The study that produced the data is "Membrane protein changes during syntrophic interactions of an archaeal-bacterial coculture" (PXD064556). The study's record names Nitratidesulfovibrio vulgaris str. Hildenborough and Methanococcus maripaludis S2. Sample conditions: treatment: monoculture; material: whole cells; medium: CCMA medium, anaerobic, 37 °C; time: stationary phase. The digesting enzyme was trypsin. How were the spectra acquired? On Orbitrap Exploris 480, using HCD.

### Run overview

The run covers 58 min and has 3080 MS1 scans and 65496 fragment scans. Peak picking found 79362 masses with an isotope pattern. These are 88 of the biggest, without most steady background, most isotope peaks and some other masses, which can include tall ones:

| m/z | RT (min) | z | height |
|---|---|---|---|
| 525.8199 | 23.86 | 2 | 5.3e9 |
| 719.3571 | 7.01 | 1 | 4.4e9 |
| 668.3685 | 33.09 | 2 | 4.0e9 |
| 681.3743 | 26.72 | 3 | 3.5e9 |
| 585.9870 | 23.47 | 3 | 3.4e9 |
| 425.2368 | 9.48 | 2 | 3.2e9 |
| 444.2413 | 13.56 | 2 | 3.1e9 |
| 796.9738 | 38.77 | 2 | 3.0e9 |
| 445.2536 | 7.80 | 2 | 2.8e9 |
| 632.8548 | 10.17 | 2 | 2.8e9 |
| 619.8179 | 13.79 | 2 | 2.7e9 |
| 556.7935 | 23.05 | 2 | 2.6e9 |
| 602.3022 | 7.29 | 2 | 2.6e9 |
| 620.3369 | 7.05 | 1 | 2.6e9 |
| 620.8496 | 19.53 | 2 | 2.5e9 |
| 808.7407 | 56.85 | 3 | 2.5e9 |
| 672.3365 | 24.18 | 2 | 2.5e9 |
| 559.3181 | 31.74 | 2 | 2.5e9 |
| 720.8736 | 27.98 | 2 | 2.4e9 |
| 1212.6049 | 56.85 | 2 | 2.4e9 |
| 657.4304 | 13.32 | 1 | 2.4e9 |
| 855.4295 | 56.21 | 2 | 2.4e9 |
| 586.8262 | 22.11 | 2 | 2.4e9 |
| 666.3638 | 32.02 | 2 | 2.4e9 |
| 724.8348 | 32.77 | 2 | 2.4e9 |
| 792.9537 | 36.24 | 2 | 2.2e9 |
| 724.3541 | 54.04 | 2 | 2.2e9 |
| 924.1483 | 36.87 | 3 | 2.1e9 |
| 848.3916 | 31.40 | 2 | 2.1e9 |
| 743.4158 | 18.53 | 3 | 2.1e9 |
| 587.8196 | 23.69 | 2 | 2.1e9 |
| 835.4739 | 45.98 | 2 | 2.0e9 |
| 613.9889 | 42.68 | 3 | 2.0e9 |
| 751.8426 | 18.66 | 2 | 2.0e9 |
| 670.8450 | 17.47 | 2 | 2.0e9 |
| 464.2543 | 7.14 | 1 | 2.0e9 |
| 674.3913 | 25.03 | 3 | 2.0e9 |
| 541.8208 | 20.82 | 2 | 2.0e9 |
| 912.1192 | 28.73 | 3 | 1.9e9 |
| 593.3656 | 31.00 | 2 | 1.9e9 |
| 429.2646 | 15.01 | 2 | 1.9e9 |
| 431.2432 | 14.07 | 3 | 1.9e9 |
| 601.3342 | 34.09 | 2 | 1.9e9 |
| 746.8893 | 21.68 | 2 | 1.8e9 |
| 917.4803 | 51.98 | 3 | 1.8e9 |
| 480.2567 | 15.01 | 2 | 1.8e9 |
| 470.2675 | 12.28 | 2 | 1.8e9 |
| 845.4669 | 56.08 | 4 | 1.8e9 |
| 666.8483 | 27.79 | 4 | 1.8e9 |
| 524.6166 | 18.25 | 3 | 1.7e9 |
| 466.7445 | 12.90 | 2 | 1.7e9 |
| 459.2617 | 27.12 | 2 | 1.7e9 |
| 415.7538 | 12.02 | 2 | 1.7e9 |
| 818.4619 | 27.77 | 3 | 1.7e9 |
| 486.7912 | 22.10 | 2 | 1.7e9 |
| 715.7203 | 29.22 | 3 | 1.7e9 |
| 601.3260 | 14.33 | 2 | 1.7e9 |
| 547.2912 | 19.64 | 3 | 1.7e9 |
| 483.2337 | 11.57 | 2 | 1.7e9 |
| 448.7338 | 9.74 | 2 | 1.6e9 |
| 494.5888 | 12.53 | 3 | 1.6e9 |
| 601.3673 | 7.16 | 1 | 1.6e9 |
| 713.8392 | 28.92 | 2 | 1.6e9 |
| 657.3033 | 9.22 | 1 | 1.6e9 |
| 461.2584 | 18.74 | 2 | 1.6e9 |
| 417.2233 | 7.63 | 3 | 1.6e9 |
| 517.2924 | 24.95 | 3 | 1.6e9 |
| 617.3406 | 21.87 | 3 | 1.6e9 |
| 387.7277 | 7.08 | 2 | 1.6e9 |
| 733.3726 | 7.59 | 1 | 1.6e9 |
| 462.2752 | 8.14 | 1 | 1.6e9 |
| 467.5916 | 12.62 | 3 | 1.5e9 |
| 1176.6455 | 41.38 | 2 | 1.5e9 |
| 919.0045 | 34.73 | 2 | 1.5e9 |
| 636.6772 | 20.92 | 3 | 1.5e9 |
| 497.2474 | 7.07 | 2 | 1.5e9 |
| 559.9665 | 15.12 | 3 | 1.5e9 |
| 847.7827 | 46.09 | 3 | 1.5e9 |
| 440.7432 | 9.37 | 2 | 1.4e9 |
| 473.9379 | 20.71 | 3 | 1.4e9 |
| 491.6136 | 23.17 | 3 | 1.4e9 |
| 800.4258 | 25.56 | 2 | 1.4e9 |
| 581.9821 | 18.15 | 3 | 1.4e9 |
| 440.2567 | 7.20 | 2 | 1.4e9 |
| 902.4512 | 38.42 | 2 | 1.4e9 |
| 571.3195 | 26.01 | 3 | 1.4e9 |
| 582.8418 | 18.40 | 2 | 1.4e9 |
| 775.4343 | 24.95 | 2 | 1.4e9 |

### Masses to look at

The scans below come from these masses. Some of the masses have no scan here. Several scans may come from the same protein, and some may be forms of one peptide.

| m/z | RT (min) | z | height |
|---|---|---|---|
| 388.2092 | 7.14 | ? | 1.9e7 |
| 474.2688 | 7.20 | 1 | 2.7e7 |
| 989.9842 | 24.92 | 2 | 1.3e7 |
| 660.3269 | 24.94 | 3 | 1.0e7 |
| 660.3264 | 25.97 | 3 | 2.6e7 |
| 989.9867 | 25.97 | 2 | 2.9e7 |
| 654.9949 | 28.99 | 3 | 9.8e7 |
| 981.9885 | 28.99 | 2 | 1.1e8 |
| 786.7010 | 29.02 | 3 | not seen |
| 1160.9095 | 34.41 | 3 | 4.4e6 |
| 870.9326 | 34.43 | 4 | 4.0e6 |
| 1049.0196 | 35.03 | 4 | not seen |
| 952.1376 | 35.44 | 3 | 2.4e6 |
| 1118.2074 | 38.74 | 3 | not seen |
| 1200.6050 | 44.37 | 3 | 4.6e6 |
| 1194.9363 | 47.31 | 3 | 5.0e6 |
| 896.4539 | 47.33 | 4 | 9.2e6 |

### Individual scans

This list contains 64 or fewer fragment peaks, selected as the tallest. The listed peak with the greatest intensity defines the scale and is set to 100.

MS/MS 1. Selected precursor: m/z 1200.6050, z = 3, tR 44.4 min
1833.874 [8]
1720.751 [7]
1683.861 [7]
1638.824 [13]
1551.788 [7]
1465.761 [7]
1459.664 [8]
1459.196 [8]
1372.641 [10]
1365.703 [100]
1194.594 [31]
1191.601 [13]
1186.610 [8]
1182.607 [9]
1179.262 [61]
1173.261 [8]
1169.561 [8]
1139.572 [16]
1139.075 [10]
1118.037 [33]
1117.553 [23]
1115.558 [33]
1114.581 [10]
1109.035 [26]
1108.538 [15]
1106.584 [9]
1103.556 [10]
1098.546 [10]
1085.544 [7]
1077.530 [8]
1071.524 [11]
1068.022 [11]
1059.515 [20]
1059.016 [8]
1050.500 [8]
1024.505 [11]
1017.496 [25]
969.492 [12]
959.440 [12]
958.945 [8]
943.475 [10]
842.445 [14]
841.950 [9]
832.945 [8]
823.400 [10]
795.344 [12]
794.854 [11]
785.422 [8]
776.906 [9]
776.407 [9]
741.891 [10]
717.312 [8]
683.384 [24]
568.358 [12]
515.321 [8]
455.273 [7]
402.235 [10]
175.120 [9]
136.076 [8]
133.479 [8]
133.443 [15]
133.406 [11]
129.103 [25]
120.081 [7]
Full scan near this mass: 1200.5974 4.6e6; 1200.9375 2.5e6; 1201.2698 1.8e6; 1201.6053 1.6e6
Call: RGQILDMEQEGDM[Oxidation]SIIKSSVPVAEMFGFAGAIR picked at isotope +1
Reliability: 90%
Assigned peaks: [(175.120, "y1"), (969.492, "y9"), (1098.546, "y10"), (1169.561, "y11"), (1365.703, "y13"), (1551.788, "y15"), (776.407, "y15++"), (1638.824, "y16"), (455.273, "b4"), (568.358, "b5"), (683.384, "b6"), (943.475, "b8"), (1071.524, "b9"), (1372.641, "b12"), (1024.505, "b18++"), (1068.022, "b19++"), (1117.553, "b20++"), (1191.601, "y23-NH3++"), (794.854, "b14-H2O++"), (795.344, "b14-NH3++"), (1059.016, "b19-H2O++"), (1059.515, "b19-NH3++"), (1108.538, "b20-H2O++"), (1109.035, "b20-NH3++"), (1194.594, "precursor-NH3+++"), (402.235, "internal KSSV"), (120.081, "imm F"), (776.906, "y15++ isotope")]

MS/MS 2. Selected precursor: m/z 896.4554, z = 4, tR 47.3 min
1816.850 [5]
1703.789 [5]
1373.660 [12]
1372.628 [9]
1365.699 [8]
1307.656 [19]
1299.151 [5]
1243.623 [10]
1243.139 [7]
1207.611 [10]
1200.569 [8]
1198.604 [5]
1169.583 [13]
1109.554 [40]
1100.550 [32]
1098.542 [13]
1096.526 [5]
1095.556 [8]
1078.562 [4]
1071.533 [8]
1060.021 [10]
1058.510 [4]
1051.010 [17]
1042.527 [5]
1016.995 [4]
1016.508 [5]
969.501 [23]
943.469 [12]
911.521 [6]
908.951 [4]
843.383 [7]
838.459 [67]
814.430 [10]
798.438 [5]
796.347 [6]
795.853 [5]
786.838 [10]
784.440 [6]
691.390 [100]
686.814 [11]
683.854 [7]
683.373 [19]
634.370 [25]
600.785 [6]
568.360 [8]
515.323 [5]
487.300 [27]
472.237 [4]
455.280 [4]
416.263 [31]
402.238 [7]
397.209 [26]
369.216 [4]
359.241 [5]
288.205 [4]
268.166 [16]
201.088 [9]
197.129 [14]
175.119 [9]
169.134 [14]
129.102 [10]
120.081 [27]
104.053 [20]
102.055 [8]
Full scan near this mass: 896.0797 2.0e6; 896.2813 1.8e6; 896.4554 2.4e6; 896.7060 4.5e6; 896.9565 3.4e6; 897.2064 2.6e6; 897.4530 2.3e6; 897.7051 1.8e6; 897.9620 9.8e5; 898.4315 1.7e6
Call: RGQILDMEQEGDMSIIKSSVPVAEMFGFAGAIR
Reliability: 99%
Assigned peaks: [(175.119, "y1"), (288.205, "y2"), (359.241, "y3"), (416.263, "y4"), (487.300, "y5"), (634.370, "y6"), (691.390, "y7"), (838.459, "y8"), (969.501, "y9"), (1098.542, "y10"), (1169.583, "y11"), (1365.699, "y13"), (455.280, "b4"), (568.360, "b5"), (683.373, "b6"), (814.430, "b7"), (943.469, "b8"), (472.237, "b8++"), (1071.533, "b9"), (1200.569, "b10"), (600.785, "b10++"), (1372.628, "b12"), (686.814, "b12++"), (795.853, "b14++"), (1703.789, "b15"), (1816.850, "b16"), (1016.508, "b18++"), (1060.021, "b19++"), (1109.554, "b20++"), (1207.611, "b22++"), (1243.139, "b23++"), (1307.656, "b24++"), (786.838, "b14-H2O++"), (843.383, "b15-H2O++"), (1051.010, "b19-H2O++"), (1100.550, "b20-H2O++"), (1198.604, "b22-H2O++"), (1299.151, "b24-NH3++"), (169.134, "internal VP-CO"), (197.129, "internal VP"), (201.088, "internal AE"), (268.166, "internal PVA"), (397.209, "internal PVAE"), (402.238, "internal KSSV"), (102.055, "imm E"), (104.053, "imm M"), (120.081, "imm F")]

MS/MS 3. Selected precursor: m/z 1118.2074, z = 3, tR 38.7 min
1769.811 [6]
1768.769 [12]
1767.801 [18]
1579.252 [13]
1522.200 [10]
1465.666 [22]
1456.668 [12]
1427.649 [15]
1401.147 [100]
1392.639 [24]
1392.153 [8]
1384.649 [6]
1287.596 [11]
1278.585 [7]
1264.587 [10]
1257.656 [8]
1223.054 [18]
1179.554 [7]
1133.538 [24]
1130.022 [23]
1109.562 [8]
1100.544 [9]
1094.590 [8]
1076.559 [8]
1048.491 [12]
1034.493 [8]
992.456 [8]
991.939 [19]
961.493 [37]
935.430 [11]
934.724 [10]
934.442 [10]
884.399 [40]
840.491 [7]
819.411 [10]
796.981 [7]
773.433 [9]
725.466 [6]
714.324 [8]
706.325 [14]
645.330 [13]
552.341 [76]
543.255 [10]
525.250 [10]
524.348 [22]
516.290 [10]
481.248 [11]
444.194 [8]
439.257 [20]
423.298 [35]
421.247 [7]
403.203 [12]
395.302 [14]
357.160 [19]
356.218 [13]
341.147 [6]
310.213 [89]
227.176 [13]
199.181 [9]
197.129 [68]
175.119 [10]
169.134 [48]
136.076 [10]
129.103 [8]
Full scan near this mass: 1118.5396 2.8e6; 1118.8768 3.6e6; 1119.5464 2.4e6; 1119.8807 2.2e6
Call: PVLLEPMQSVYINTPQDYMGDGMKEINNR
Reliability: 99%
Assigned peaks: [(175.119, "y1"), (403.203, "y3"), (516.290, "y4"), (645.330, "y5"), (773.433, "y6"), (961.493, "y8"), (481.248, "y8++"), (1133.538, "y10"), (1264.587, "y11"), (1427.649, "y12"), (714.324, "y12++"), (1767.801, "y15"), (884.399, "y15++"), (991.939, "y17++"), (1048.491, "y18++"), (1130.022, "y19++"), (1179.554, "y20++"), (1223.054, "y21++"), (1401.147, "y24++"), (1465.666, "y25++"), (1522.200, "y26++"), (197.129, "b2"), (310.213, "b3"), (423.298, "b4"), (552.341, "b5"), (1094.590, "b10"), (1257.656, "b11"), (1278.585, "y22-NH3++"), (1392.153, "y24-H2O++"), (1392.639, "y24-NH3++"), (1456.668, "y25-H2O++"), (169.134, "a2"), (395.302, "a4"), (524.348, "a5"), (199.181, "internal LL-CO"), (227.176, "internal LL"), (341.147, "internal PQD"), (356.218, "internal LLE"), (357.160, "internal PMQ"), (444.194, "internal PMQS"), (706.325, "internal PMQSVY"), (136.076, "imm Y")]

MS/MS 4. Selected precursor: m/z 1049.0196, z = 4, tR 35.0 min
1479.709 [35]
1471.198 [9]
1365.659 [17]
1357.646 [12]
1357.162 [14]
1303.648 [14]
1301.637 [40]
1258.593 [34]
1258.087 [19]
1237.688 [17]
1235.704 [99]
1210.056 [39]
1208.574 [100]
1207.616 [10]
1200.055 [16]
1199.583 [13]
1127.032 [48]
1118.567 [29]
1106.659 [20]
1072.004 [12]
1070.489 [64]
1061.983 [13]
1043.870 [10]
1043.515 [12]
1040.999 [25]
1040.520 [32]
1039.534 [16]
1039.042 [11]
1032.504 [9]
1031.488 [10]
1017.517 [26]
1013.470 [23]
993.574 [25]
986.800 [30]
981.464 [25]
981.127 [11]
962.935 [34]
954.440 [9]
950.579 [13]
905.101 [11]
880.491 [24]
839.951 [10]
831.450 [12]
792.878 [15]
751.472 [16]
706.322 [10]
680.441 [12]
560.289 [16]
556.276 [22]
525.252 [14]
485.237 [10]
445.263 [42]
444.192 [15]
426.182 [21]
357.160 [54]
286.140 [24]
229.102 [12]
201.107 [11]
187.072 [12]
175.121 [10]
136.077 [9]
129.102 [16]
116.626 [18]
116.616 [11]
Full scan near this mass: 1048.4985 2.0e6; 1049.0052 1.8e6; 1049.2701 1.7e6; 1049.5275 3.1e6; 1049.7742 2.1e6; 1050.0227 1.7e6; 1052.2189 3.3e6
Call: DAVAQAKPVLLEPMQSVYINTPQDYMGDGMKEIN[Deamidated]NRR
Reliability: 90%
Alternative assignments: DAVAQAKPVLLEPMQSVYINTPQDYMGDGMKEINN[Deamidated]RR (confidence 5%)
These differ only in where the modification sits.
Assigned peaks (best match): [(175.121, "y1"), (445.263, "y3"), (560.289, "y4"), (1118.567, "y9"), (792.878, "y13++"), (962.935, "y16++"), (1013.470, "y17++"), (1070.489, "y18++"), (1127.032, "y19++"), (1208.574, "y20++"), (1258.087, "y21++"), (1365.659, "y23++"), (954.440, "y24+++"), (1479.709, "y25++"), (986.800, "y25+++"), (187.072, "b2"), (286.140, "b3"), (485.237, "b5"), (556.276, "b6"), (880.491, "b9"), (993.574, "b10"), (1106.659, "b11"), (1235.704, "b12"), (839.951, "b16++"), (1061.983, "y18-NH3++"), (1200.055, "y20-NH3++"), (201.107, "internal PM-CO"), (229.102, "internal PM"), (357.160, "internal PMQ"), (444.192, "internal PMQS"), (706.322, "internal PMQSVY"), (136.077, "imm Y"), (1258.593, "y21++ isotope")]

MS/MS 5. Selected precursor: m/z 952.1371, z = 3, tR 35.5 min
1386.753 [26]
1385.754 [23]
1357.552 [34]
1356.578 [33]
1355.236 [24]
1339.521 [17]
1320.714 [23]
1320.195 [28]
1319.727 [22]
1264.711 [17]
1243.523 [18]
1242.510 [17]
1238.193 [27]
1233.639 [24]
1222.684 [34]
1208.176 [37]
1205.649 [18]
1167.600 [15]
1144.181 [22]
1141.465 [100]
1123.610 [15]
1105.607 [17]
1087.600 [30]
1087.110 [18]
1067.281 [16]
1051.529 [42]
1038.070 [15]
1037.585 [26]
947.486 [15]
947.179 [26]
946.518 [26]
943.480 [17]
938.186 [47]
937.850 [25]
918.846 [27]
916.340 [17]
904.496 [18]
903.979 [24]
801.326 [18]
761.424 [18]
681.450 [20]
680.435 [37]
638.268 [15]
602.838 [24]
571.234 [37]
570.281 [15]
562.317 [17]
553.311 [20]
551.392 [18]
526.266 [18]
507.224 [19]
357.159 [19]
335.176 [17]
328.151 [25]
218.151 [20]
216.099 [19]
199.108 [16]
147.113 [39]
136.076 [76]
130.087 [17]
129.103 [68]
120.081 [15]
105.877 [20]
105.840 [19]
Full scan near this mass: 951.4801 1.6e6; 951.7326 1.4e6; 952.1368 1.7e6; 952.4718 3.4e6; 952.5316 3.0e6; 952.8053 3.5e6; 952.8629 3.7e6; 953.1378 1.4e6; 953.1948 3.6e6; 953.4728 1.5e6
Call: KPVLLEPMQSVYINTPQDYMGDGMK
Reliability: 99%
Assigned peaks: [(147.113, "y1"), (335.176, "y3"), (507.224, "y5"), (638.268, "y6"), (801.326, "y7"), (916.340, "y8"), (1141.465, "y10"), (571.234, "y10++"), (1242.510, "y11"), (1356.578, "y12"), (551.392, "b5"), (680.435, "b6"), (1123.610, "b10"), (562.317, "b10++"), (1222.684, "b11"), (1385.754, "b12"), (129.103, "y1-H2O"), (130.087, "y1-NH3"), (1339.521, "y12-NH3"), (1105.607, "b10-H2O"), (553.311, "b10-H2O++"), (1205.649, "b11-NH3"), (602.838, "b11-H2O++"), (357.159, "internal PMQ"), (136.076, "imm Y"), (1243.523, "y11 isotope"), (1386.753, "b12 isotope")]

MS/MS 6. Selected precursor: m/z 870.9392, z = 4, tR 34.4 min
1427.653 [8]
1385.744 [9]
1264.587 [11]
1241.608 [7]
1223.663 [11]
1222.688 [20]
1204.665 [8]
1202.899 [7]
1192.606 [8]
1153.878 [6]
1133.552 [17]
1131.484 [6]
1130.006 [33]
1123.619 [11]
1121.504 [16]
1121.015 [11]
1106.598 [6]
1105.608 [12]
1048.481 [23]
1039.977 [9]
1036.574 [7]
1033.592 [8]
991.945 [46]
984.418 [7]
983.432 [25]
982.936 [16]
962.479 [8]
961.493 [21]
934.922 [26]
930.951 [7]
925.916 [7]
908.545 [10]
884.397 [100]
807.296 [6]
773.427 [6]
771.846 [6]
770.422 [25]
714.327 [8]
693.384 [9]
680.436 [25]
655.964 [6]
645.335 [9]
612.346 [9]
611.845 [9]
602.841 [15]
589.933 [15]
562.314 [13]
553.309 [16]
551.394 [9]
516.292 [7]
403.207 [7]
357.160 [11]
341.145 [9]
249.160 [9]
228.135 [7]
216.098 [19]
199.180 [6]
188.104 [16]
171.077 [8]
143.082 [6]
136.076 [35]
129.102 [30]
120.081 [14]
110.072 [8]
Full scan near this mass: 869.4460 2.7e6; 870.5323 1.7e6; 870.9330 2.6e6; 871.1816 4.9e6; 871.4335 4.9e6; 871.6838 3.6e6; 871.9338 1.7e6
Compared with scan 3, this peptide measures about 128.13 Da heavier. Recurring here: that scan's y10, y11, y12, y12++, y15++, y17++, y18++ and y19++.
Call: KPVLLEPMQSVYINTPQDYMGDGMKEINNR
Reliability: 99%
Assigned peaks: [(403.207, "y3"), (516.292, "y4"), (645.335, "y5"), (773.427, "y6"), (961.493, "y8"), (1133.552, "y10"), (1264.587, "y11"), (1427.653, "y12"), (714.327, "y12++"), (771.846, "y13++"), (884.397, "y15++"), (589.933, "y15+++"), (934.922, "y16++"), (991.945, "y17++"), (1048.481, "y18++"), (1130.006, "y19++"), (551.394, "b5"), (680.436, "b6"), (908.545, "b8"), (1036.574, "b9"), (1123.619, "b10"), (562.314, "b10++"), (1222.688, "b11"), (611.845, "b11++"), (1385.744, "b12"), (693.384, "b12++"), (925.916, "y16-H2O++"), (982.936, "y17-H2O++"), (983.432, "y17-NH3++"), (1039.977, "y18-NH3++"), (1121.015, "y19-H2O++"), (1121.504, "y19-NH3++"), (1105.608, "b10-H2O"), (1106.598, "b10-NH3"), (553.309, "b10-H2O++"), (1204.665, "b11-H2O"), (602.841, "b11-H2O++"), (188.104, "internal QS-CO"), (216.098, "internal QS"), (228.135, "internal IN"), (341.145, "internal PQD"), (357.160, "internal PMQ"), (136.076, "imm Y"), (612.346, "b11++ isotope")]

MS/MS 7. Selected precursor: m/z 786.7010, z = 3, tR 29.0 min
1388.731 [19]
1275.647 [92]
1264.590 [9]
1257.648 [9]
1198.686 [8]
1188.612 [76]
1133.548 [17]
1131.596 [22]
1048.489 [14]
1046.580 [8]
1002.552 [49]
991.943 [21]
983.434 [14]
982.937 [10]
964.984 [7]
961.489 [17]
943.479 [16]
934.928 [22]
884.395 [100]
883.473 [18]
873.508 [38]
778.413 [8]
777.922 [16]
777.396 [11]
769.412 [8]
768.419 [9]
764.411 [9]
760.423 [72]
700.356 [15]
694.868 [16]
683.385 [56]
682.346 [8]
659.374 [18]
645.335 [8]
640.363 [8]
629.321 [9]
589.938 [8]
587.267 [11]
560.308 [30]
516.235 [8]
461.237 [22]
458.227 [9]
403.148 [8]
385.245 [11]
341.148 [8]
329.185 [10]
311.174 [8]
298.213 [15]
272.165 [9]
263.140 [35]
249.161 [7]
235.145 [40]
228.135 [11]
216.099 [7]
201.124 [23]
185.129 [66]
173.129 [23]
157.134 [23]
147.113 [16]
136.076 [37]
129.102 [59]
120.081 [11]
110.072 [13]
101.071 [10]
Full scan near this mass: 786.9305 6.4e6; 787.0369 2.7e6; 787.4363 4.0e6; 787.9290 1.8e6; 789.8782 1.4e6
Relative to scan 3, this peptide measures about 994.52 Da lighter. Shared peaks include scan 3's y5, y8, y10, y11, y15++, y17++ and y18++. Shifted by that mass: that scan's b11 to 263.140 (b2 here).
Call: VYINTPQDYMGDGMKEINNR
Reliability: 90%
Assigned peaks: [(645.335, "y5"), (961.489, "y8"), (1133.548, "y10"), (1264.590, "y11"), (884.395, "y15++"), (934.928, "y16++"), (991.943, "y17++"), (1048.489, "y18++"), (263.140, "b2"), (943.479, "y8-H2O"), (982.937, "y17-H2O++"), (983.434, "y17-NH3++"), (235.145, "a2"), (311.174, "internal INT-H2O"), (329.185, "internal INT"), (341.148, "internal PQD"), (101.071, "imm Q"), (136.076, "imm Y")]

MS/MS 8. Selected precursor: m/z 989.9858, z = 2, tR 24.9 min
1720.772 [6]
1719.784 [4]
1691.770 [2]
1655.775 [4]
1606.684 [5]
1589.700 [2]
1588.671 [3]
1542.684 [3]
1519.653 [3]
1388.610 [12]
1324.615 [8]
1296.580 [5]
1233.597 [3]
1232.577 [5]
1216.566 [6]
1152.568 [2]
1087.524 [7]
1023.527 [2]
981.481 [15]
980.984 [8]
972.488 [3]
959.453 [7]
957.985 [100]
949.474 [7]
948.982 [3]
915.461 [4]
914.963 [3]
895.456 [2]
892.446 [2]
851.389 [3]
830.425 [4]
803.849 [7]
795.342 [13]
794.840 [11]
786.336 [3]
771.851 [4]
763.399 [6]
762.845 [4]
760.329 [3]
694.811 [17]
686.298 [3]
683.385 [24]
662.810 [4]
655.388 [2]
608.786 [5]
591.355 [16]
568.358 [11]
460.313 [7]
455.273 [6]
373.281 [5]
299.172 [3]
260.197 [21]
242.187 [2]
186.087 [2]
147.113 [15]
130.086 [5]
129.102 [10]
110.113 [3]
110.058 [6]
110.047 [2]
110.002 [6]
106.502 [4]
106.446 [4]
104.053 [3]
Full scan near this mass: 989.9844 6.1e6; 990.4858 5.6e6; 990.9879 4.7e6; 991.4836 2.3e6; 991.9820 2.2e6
Compared with scan 2, the neutral mass is about 1603.84 Da lighter. Recurring here: scan 2's b4, b5 and b6.
Call: RGQILDM[Oxidation]EQEGDMSIIK
Reliability: 99%
Assigned peaks: [(147.113, "y1"), (260.197, "y2"), (373.281, "y3"), (460.313, "y4"), (591.355, "y5"), (763.399, "y7"), (892.446, "y8"), (1296.580, "y11"), (762.845, "y13++"), (455.273, "b4"), (568.358, "b5"), (683.385, "b6"), (830.425, "b7"), (959.453, "b8"), (1087.524, "b9"), (1216.566, "b10"), (608.786, "b10++"), (1388.610, "b12"), (694.811, "b12++"), (1519.653, "b13"), (760.329, "b13++"), (1606.684, "b14"), (803.849, "b14++"), (1719.784, "b15"), (129.102, "y1-H2O"), (130.086, "y1-NH3"), (242.187, "y2-H2O"), (1232.577, "y11-CH4SO"), (1023.527, "b9-CH4SO"), (1152.568, "b10-CH4SO"), (1324.615, "b12-CH4SO"), (686.298, "b12-NH3++"), (1542.684, "b14-CH4SO"), (1588.671, "b14-H2O"), (794.840, "b14-H2O++"), (1655.775, "b15-CH4SO"), (851.389, "b15-H2O++"), (655.388, "a6"), (1691.770, "a15"), (957.985, "precursor-CH4SO++"), (980.984, "precursor-H2O++"), (186.087, "internal GQ"), (299.172, "internal GQI"), (104.053, "imm M"), (795.342, "b14-H2O++ isotope"), (981.481, "precursor-H2O++ isotope")]

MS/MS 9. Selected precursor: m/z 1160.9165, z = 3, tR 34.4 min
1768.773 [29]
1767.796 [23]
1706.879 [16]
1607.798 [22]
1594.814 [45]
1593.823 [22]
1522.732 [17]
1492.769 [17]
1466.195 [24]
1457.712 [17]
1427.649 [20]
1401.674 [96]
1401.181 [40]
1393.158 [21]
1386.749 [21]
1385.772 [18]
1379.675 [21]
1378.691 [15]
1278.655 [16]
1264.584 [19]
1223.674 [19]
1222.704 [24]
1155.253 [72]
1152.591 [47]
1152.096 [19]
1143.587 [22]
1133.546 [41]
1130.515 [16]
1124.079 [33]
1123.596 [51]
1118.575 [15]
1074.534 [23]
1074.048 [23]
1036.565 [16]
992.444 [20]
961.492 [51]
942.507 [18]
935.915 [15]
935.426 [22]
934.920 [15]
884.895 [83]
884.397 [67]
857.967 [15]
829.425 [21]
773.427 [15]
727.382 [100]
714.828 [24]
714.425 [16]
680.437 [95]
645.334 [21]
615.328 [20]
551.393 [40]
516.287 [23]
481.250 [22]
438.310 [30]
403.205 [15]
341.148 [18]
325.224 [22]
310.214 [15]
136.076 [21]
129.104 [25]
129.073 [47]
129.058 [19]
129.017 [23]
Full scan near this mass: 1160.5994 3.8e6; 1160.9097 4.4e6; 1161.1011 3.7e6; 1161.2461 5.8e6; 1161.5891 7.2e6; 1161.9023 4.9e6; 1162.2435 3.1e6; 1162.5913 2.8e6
Same neutral mass as scan 6, at another charge and at about the same time. Recurring here: scan 6's y5, y6, y8, y10, y11, y12, y15++ and y16++.
Call: KPVLLEPMQSVYINTPQDYMGDGMKEINNR
Reliability: 99%
Assigned peaks: [(403.205, "y3"), (516.287, "y4"), (645.334, "y5"), (773.427, "y6"), (961.492, "y8"), (481.250, "y8++"), (1133.546, "y10"), (1264.584, "y11"), (1427.649, "y12"), (1767.796, "y15"), (884.397, "y15++"), (934.920, "y16++"), (325.224, "b3"), (438.310, "b4"), (551.393, "b5"), (680.437, "b6"), (1222.704, "b11"), (1385.772, "b12"), (310.214, "internal PVL"), (341.148, "internal PQD"), (136.076, "imm Y"), (884.895, "y15++ isotope"), (935.426, "y16++ isotope")]

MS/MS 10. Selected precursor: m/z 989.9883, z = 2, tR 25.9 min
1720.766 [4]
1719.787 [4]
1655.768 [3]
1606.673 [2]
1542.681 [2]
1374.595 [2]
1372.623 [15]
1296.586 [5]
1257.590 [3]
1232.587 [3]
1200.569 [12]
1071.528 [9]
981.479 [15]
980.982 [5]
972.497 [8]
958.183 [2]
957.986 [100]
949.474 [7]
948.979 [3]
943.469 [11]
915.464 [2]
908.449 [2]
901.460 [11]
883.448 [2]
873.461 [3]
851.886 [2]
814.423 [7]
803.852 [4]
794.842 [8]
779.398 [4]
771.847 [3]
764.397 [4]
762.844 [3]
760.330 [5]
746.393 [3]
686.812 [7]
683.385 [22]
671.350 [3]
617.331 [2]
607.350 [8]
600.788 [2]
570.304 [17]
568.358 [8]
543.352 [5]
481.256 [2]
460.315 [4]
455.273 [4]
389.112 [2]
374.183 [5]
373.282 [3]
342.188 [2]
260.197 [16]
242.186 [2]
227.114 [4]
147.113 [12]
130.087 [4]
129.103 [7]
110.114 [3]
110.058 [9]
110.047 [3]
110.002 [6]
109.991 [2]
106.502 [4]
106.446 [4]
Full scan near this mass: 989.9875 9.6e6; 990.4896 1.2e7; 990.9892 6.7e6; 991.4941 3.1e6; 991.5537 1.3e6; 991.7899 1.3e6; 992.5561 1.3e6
Same precursor as scan 8. A modification may sit on another residue here, which would move the fragments between the two sites. The peaks in common include scan 8's b14, b14++, y1, y2, y3, y4, y11 and y13++.
Call: RGQILDMEQEGDM[Oxidation]SIIK
Reliability: 99%
Assigned peaks: [(147.113, "y1"), (260.197, "y2"), (373.282, "y3"), (460.315, "y4"), (607.350, "y5"), (779.398, "y7"), (908.449, "y8"), (1296.586, "y11"), (762.844, "y13++"), (342.188, "b3"), (455.273, "b4"), (568.358, "b5"), (683.385, "b6"), (814.423, "b7"), (943.469, "b8"), (1071.528, "b9"), (1200.569, "b10"), (600.788, "b10++"), (1257.590, "b11"), (1372.623, "b12"), (686.812, "b12++"), (760.330, "b13++"), (1606.673, "b14"), (803.852, "b14++"), (129.103, "y1-H2O"), (130.087, "y1-NH3"), (242.186, "y2-H2O"), (543.352, "y5-CH4SO"), (972.497, "y9-CH4SO"), (1232.587, "y11-CH4SO"), (1542.681, "b14-CH4SO"), (794.842, "b14-H2O++"), (1655.768, "b15-CH4SO"), (957.986, "precursor-CH4SO++"), (980.982, "precursor-H2O++"), (981.479, "precursor-NH3++")]

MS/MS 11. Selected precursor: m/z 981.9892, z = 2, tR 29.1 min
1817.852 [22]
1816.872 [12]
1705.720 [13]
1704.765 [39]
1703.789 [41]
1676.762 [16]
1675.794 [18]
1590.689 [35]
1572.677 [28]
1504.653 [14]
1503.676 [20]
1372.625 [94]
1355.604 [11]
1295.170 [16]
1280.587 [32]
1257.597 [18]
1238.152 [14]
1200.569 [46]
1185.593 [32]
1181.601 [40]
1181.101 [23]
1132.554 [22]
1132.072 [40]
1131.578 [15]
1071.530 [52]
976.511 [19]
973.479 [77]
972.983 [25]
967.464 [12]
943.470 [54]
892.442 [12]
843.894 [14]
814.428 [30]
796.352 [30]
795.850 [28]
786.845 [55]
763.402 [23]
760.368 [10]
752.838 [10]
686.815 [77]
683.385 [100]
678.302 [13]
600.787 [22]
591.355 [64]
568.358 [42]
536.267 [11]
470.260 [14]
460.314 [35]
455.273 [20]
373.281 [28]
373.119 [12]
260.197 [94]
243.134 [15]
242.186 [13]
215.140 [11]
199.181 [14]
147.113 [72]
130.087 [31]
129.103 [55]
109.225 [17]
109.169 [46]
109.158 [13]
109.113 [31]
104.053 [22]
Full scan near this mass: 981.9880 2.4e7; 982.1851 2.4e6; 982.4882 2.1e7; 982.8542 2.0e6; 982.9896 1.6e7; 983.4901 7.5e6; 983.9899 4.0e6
Relative to scan 8, this peptide measures about 15.99 Da lighter. The peaks in common include scan 8's b6, y1, y2, y3, y4, y5, y7 and y8. Moved by the same mass, divided by the ion's charge: scan 8's b7 to 814.428, b8 to 943.470, b9 to 1071.530, b10 to 1200.569, b10++ to 600.787.
Call: RGQILDMEQEGDMSIIK
Reliability: 99%
Assigned peaks: [(147.113, "y1"), (260.197, "y2"), (373.281, "y3"), (460.314, "y4"), (591.355, "y5"), (763.402, "y7"), (892.442, "y8"), (1280.587, "y11"), (455.273, "b4"), (568.358, "b5"), (683.385, "b6"), (814.428, "b7"), (943.470, "b8"), (1071.530, "b9"), (536.267, "b9++"), (1200.569, "b10"), (600.787, "b10++"), (1257.597, "b11"), (1372.625, "b12"), (686.815, "b12++"), (1503.676, "b13"), (1590.689, "b14"), (795.850, "b14++"), (1703.789, "b15"), (1816.872, "b16"), (129.103, "y1-H2O"), (130.087, "y1-NH3"), (242.186, "y2-H2O"), (1355.604, "b12-NH3"), (678.302, "b12-NH3++"), (1572.677, "b14-H2O"), (786.845, "b14-H2O++"), (972.983, "precursor-H2O++"), (973.479, "precursor-NH3++"), (470.260, "internal QILD"), (104.053, "imm M"), (796.352, "b14++ isotope")]

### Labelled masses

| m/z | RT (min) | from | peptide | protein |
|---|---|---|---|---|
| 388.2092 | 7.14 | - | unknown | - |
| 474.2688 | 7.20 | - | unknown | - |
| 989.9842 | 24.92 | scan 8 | RGQILDM[Oxidation]EQEGDMSIIK | fusA |
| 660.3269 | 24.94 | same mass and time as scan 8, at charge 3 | RGQILDM[Oxidation]EQEGDMSIIK | fusA |
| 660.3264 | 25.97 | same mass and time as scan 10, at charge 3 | RGQILDMEQEGDM[Oxidation]SIIK | fusA |
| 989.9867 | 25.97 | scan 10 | RGQILDMEQEGDM[Oxidation]SIIK | fusA |
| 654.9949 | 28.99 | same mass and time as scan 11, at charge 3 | RGQILDMEQEGDMSIIK | fusA |
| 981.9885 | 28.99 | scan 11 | RGQILDMEQEGDMSIIK | fusA |
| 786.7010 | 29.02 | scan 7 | VYINTPQDYMGDGMKEINNR | fusA |
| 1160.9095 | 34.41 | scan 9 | KPVLLEPMQSVYINTPQDYMGDGMKEINNR | fusA |
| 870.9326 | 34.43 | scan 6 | KPVLLEPMQSVYINTPQDYMGDGMKEINNR | fusA |
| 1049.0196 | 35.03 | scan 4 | DAVAQAKPVLLEPMQSVYINTPQDYMGDGMKEIN[Deamidated]NRR (site uncertain) | fusA |
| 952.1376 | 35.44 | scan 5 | KPVLLEPMQSVYINTPQDYMGDGMK | fusA |
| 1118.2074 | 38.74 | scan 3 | PVLLEPMQSVYINTPQDYMGDGMKEINNR | fusA |
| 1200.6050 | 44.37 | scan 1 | RGQILDMEQEGDM[Oxidation]SIIKSSVPVAEMFGFAGAIR picked at isotope +1 | fusA |
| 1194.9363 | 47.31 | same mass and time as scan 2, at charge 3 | RGQILDMEQEGDMSIIKSSVPVAEMFGFAGAIR | fusA |
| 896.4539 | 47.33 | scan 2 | RGQILDMEQEGDMSIIKSSVPVAEMFGFAGAIR | fusA |

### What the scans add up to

- Scans 1, 2, 3, 4, 5, 6, 7, 8, 9, 10 and 11: 7 peptides of Elongation factor 2 (fusA, Q6LXI2). These scans cover residues 619-687 of its 727 residues.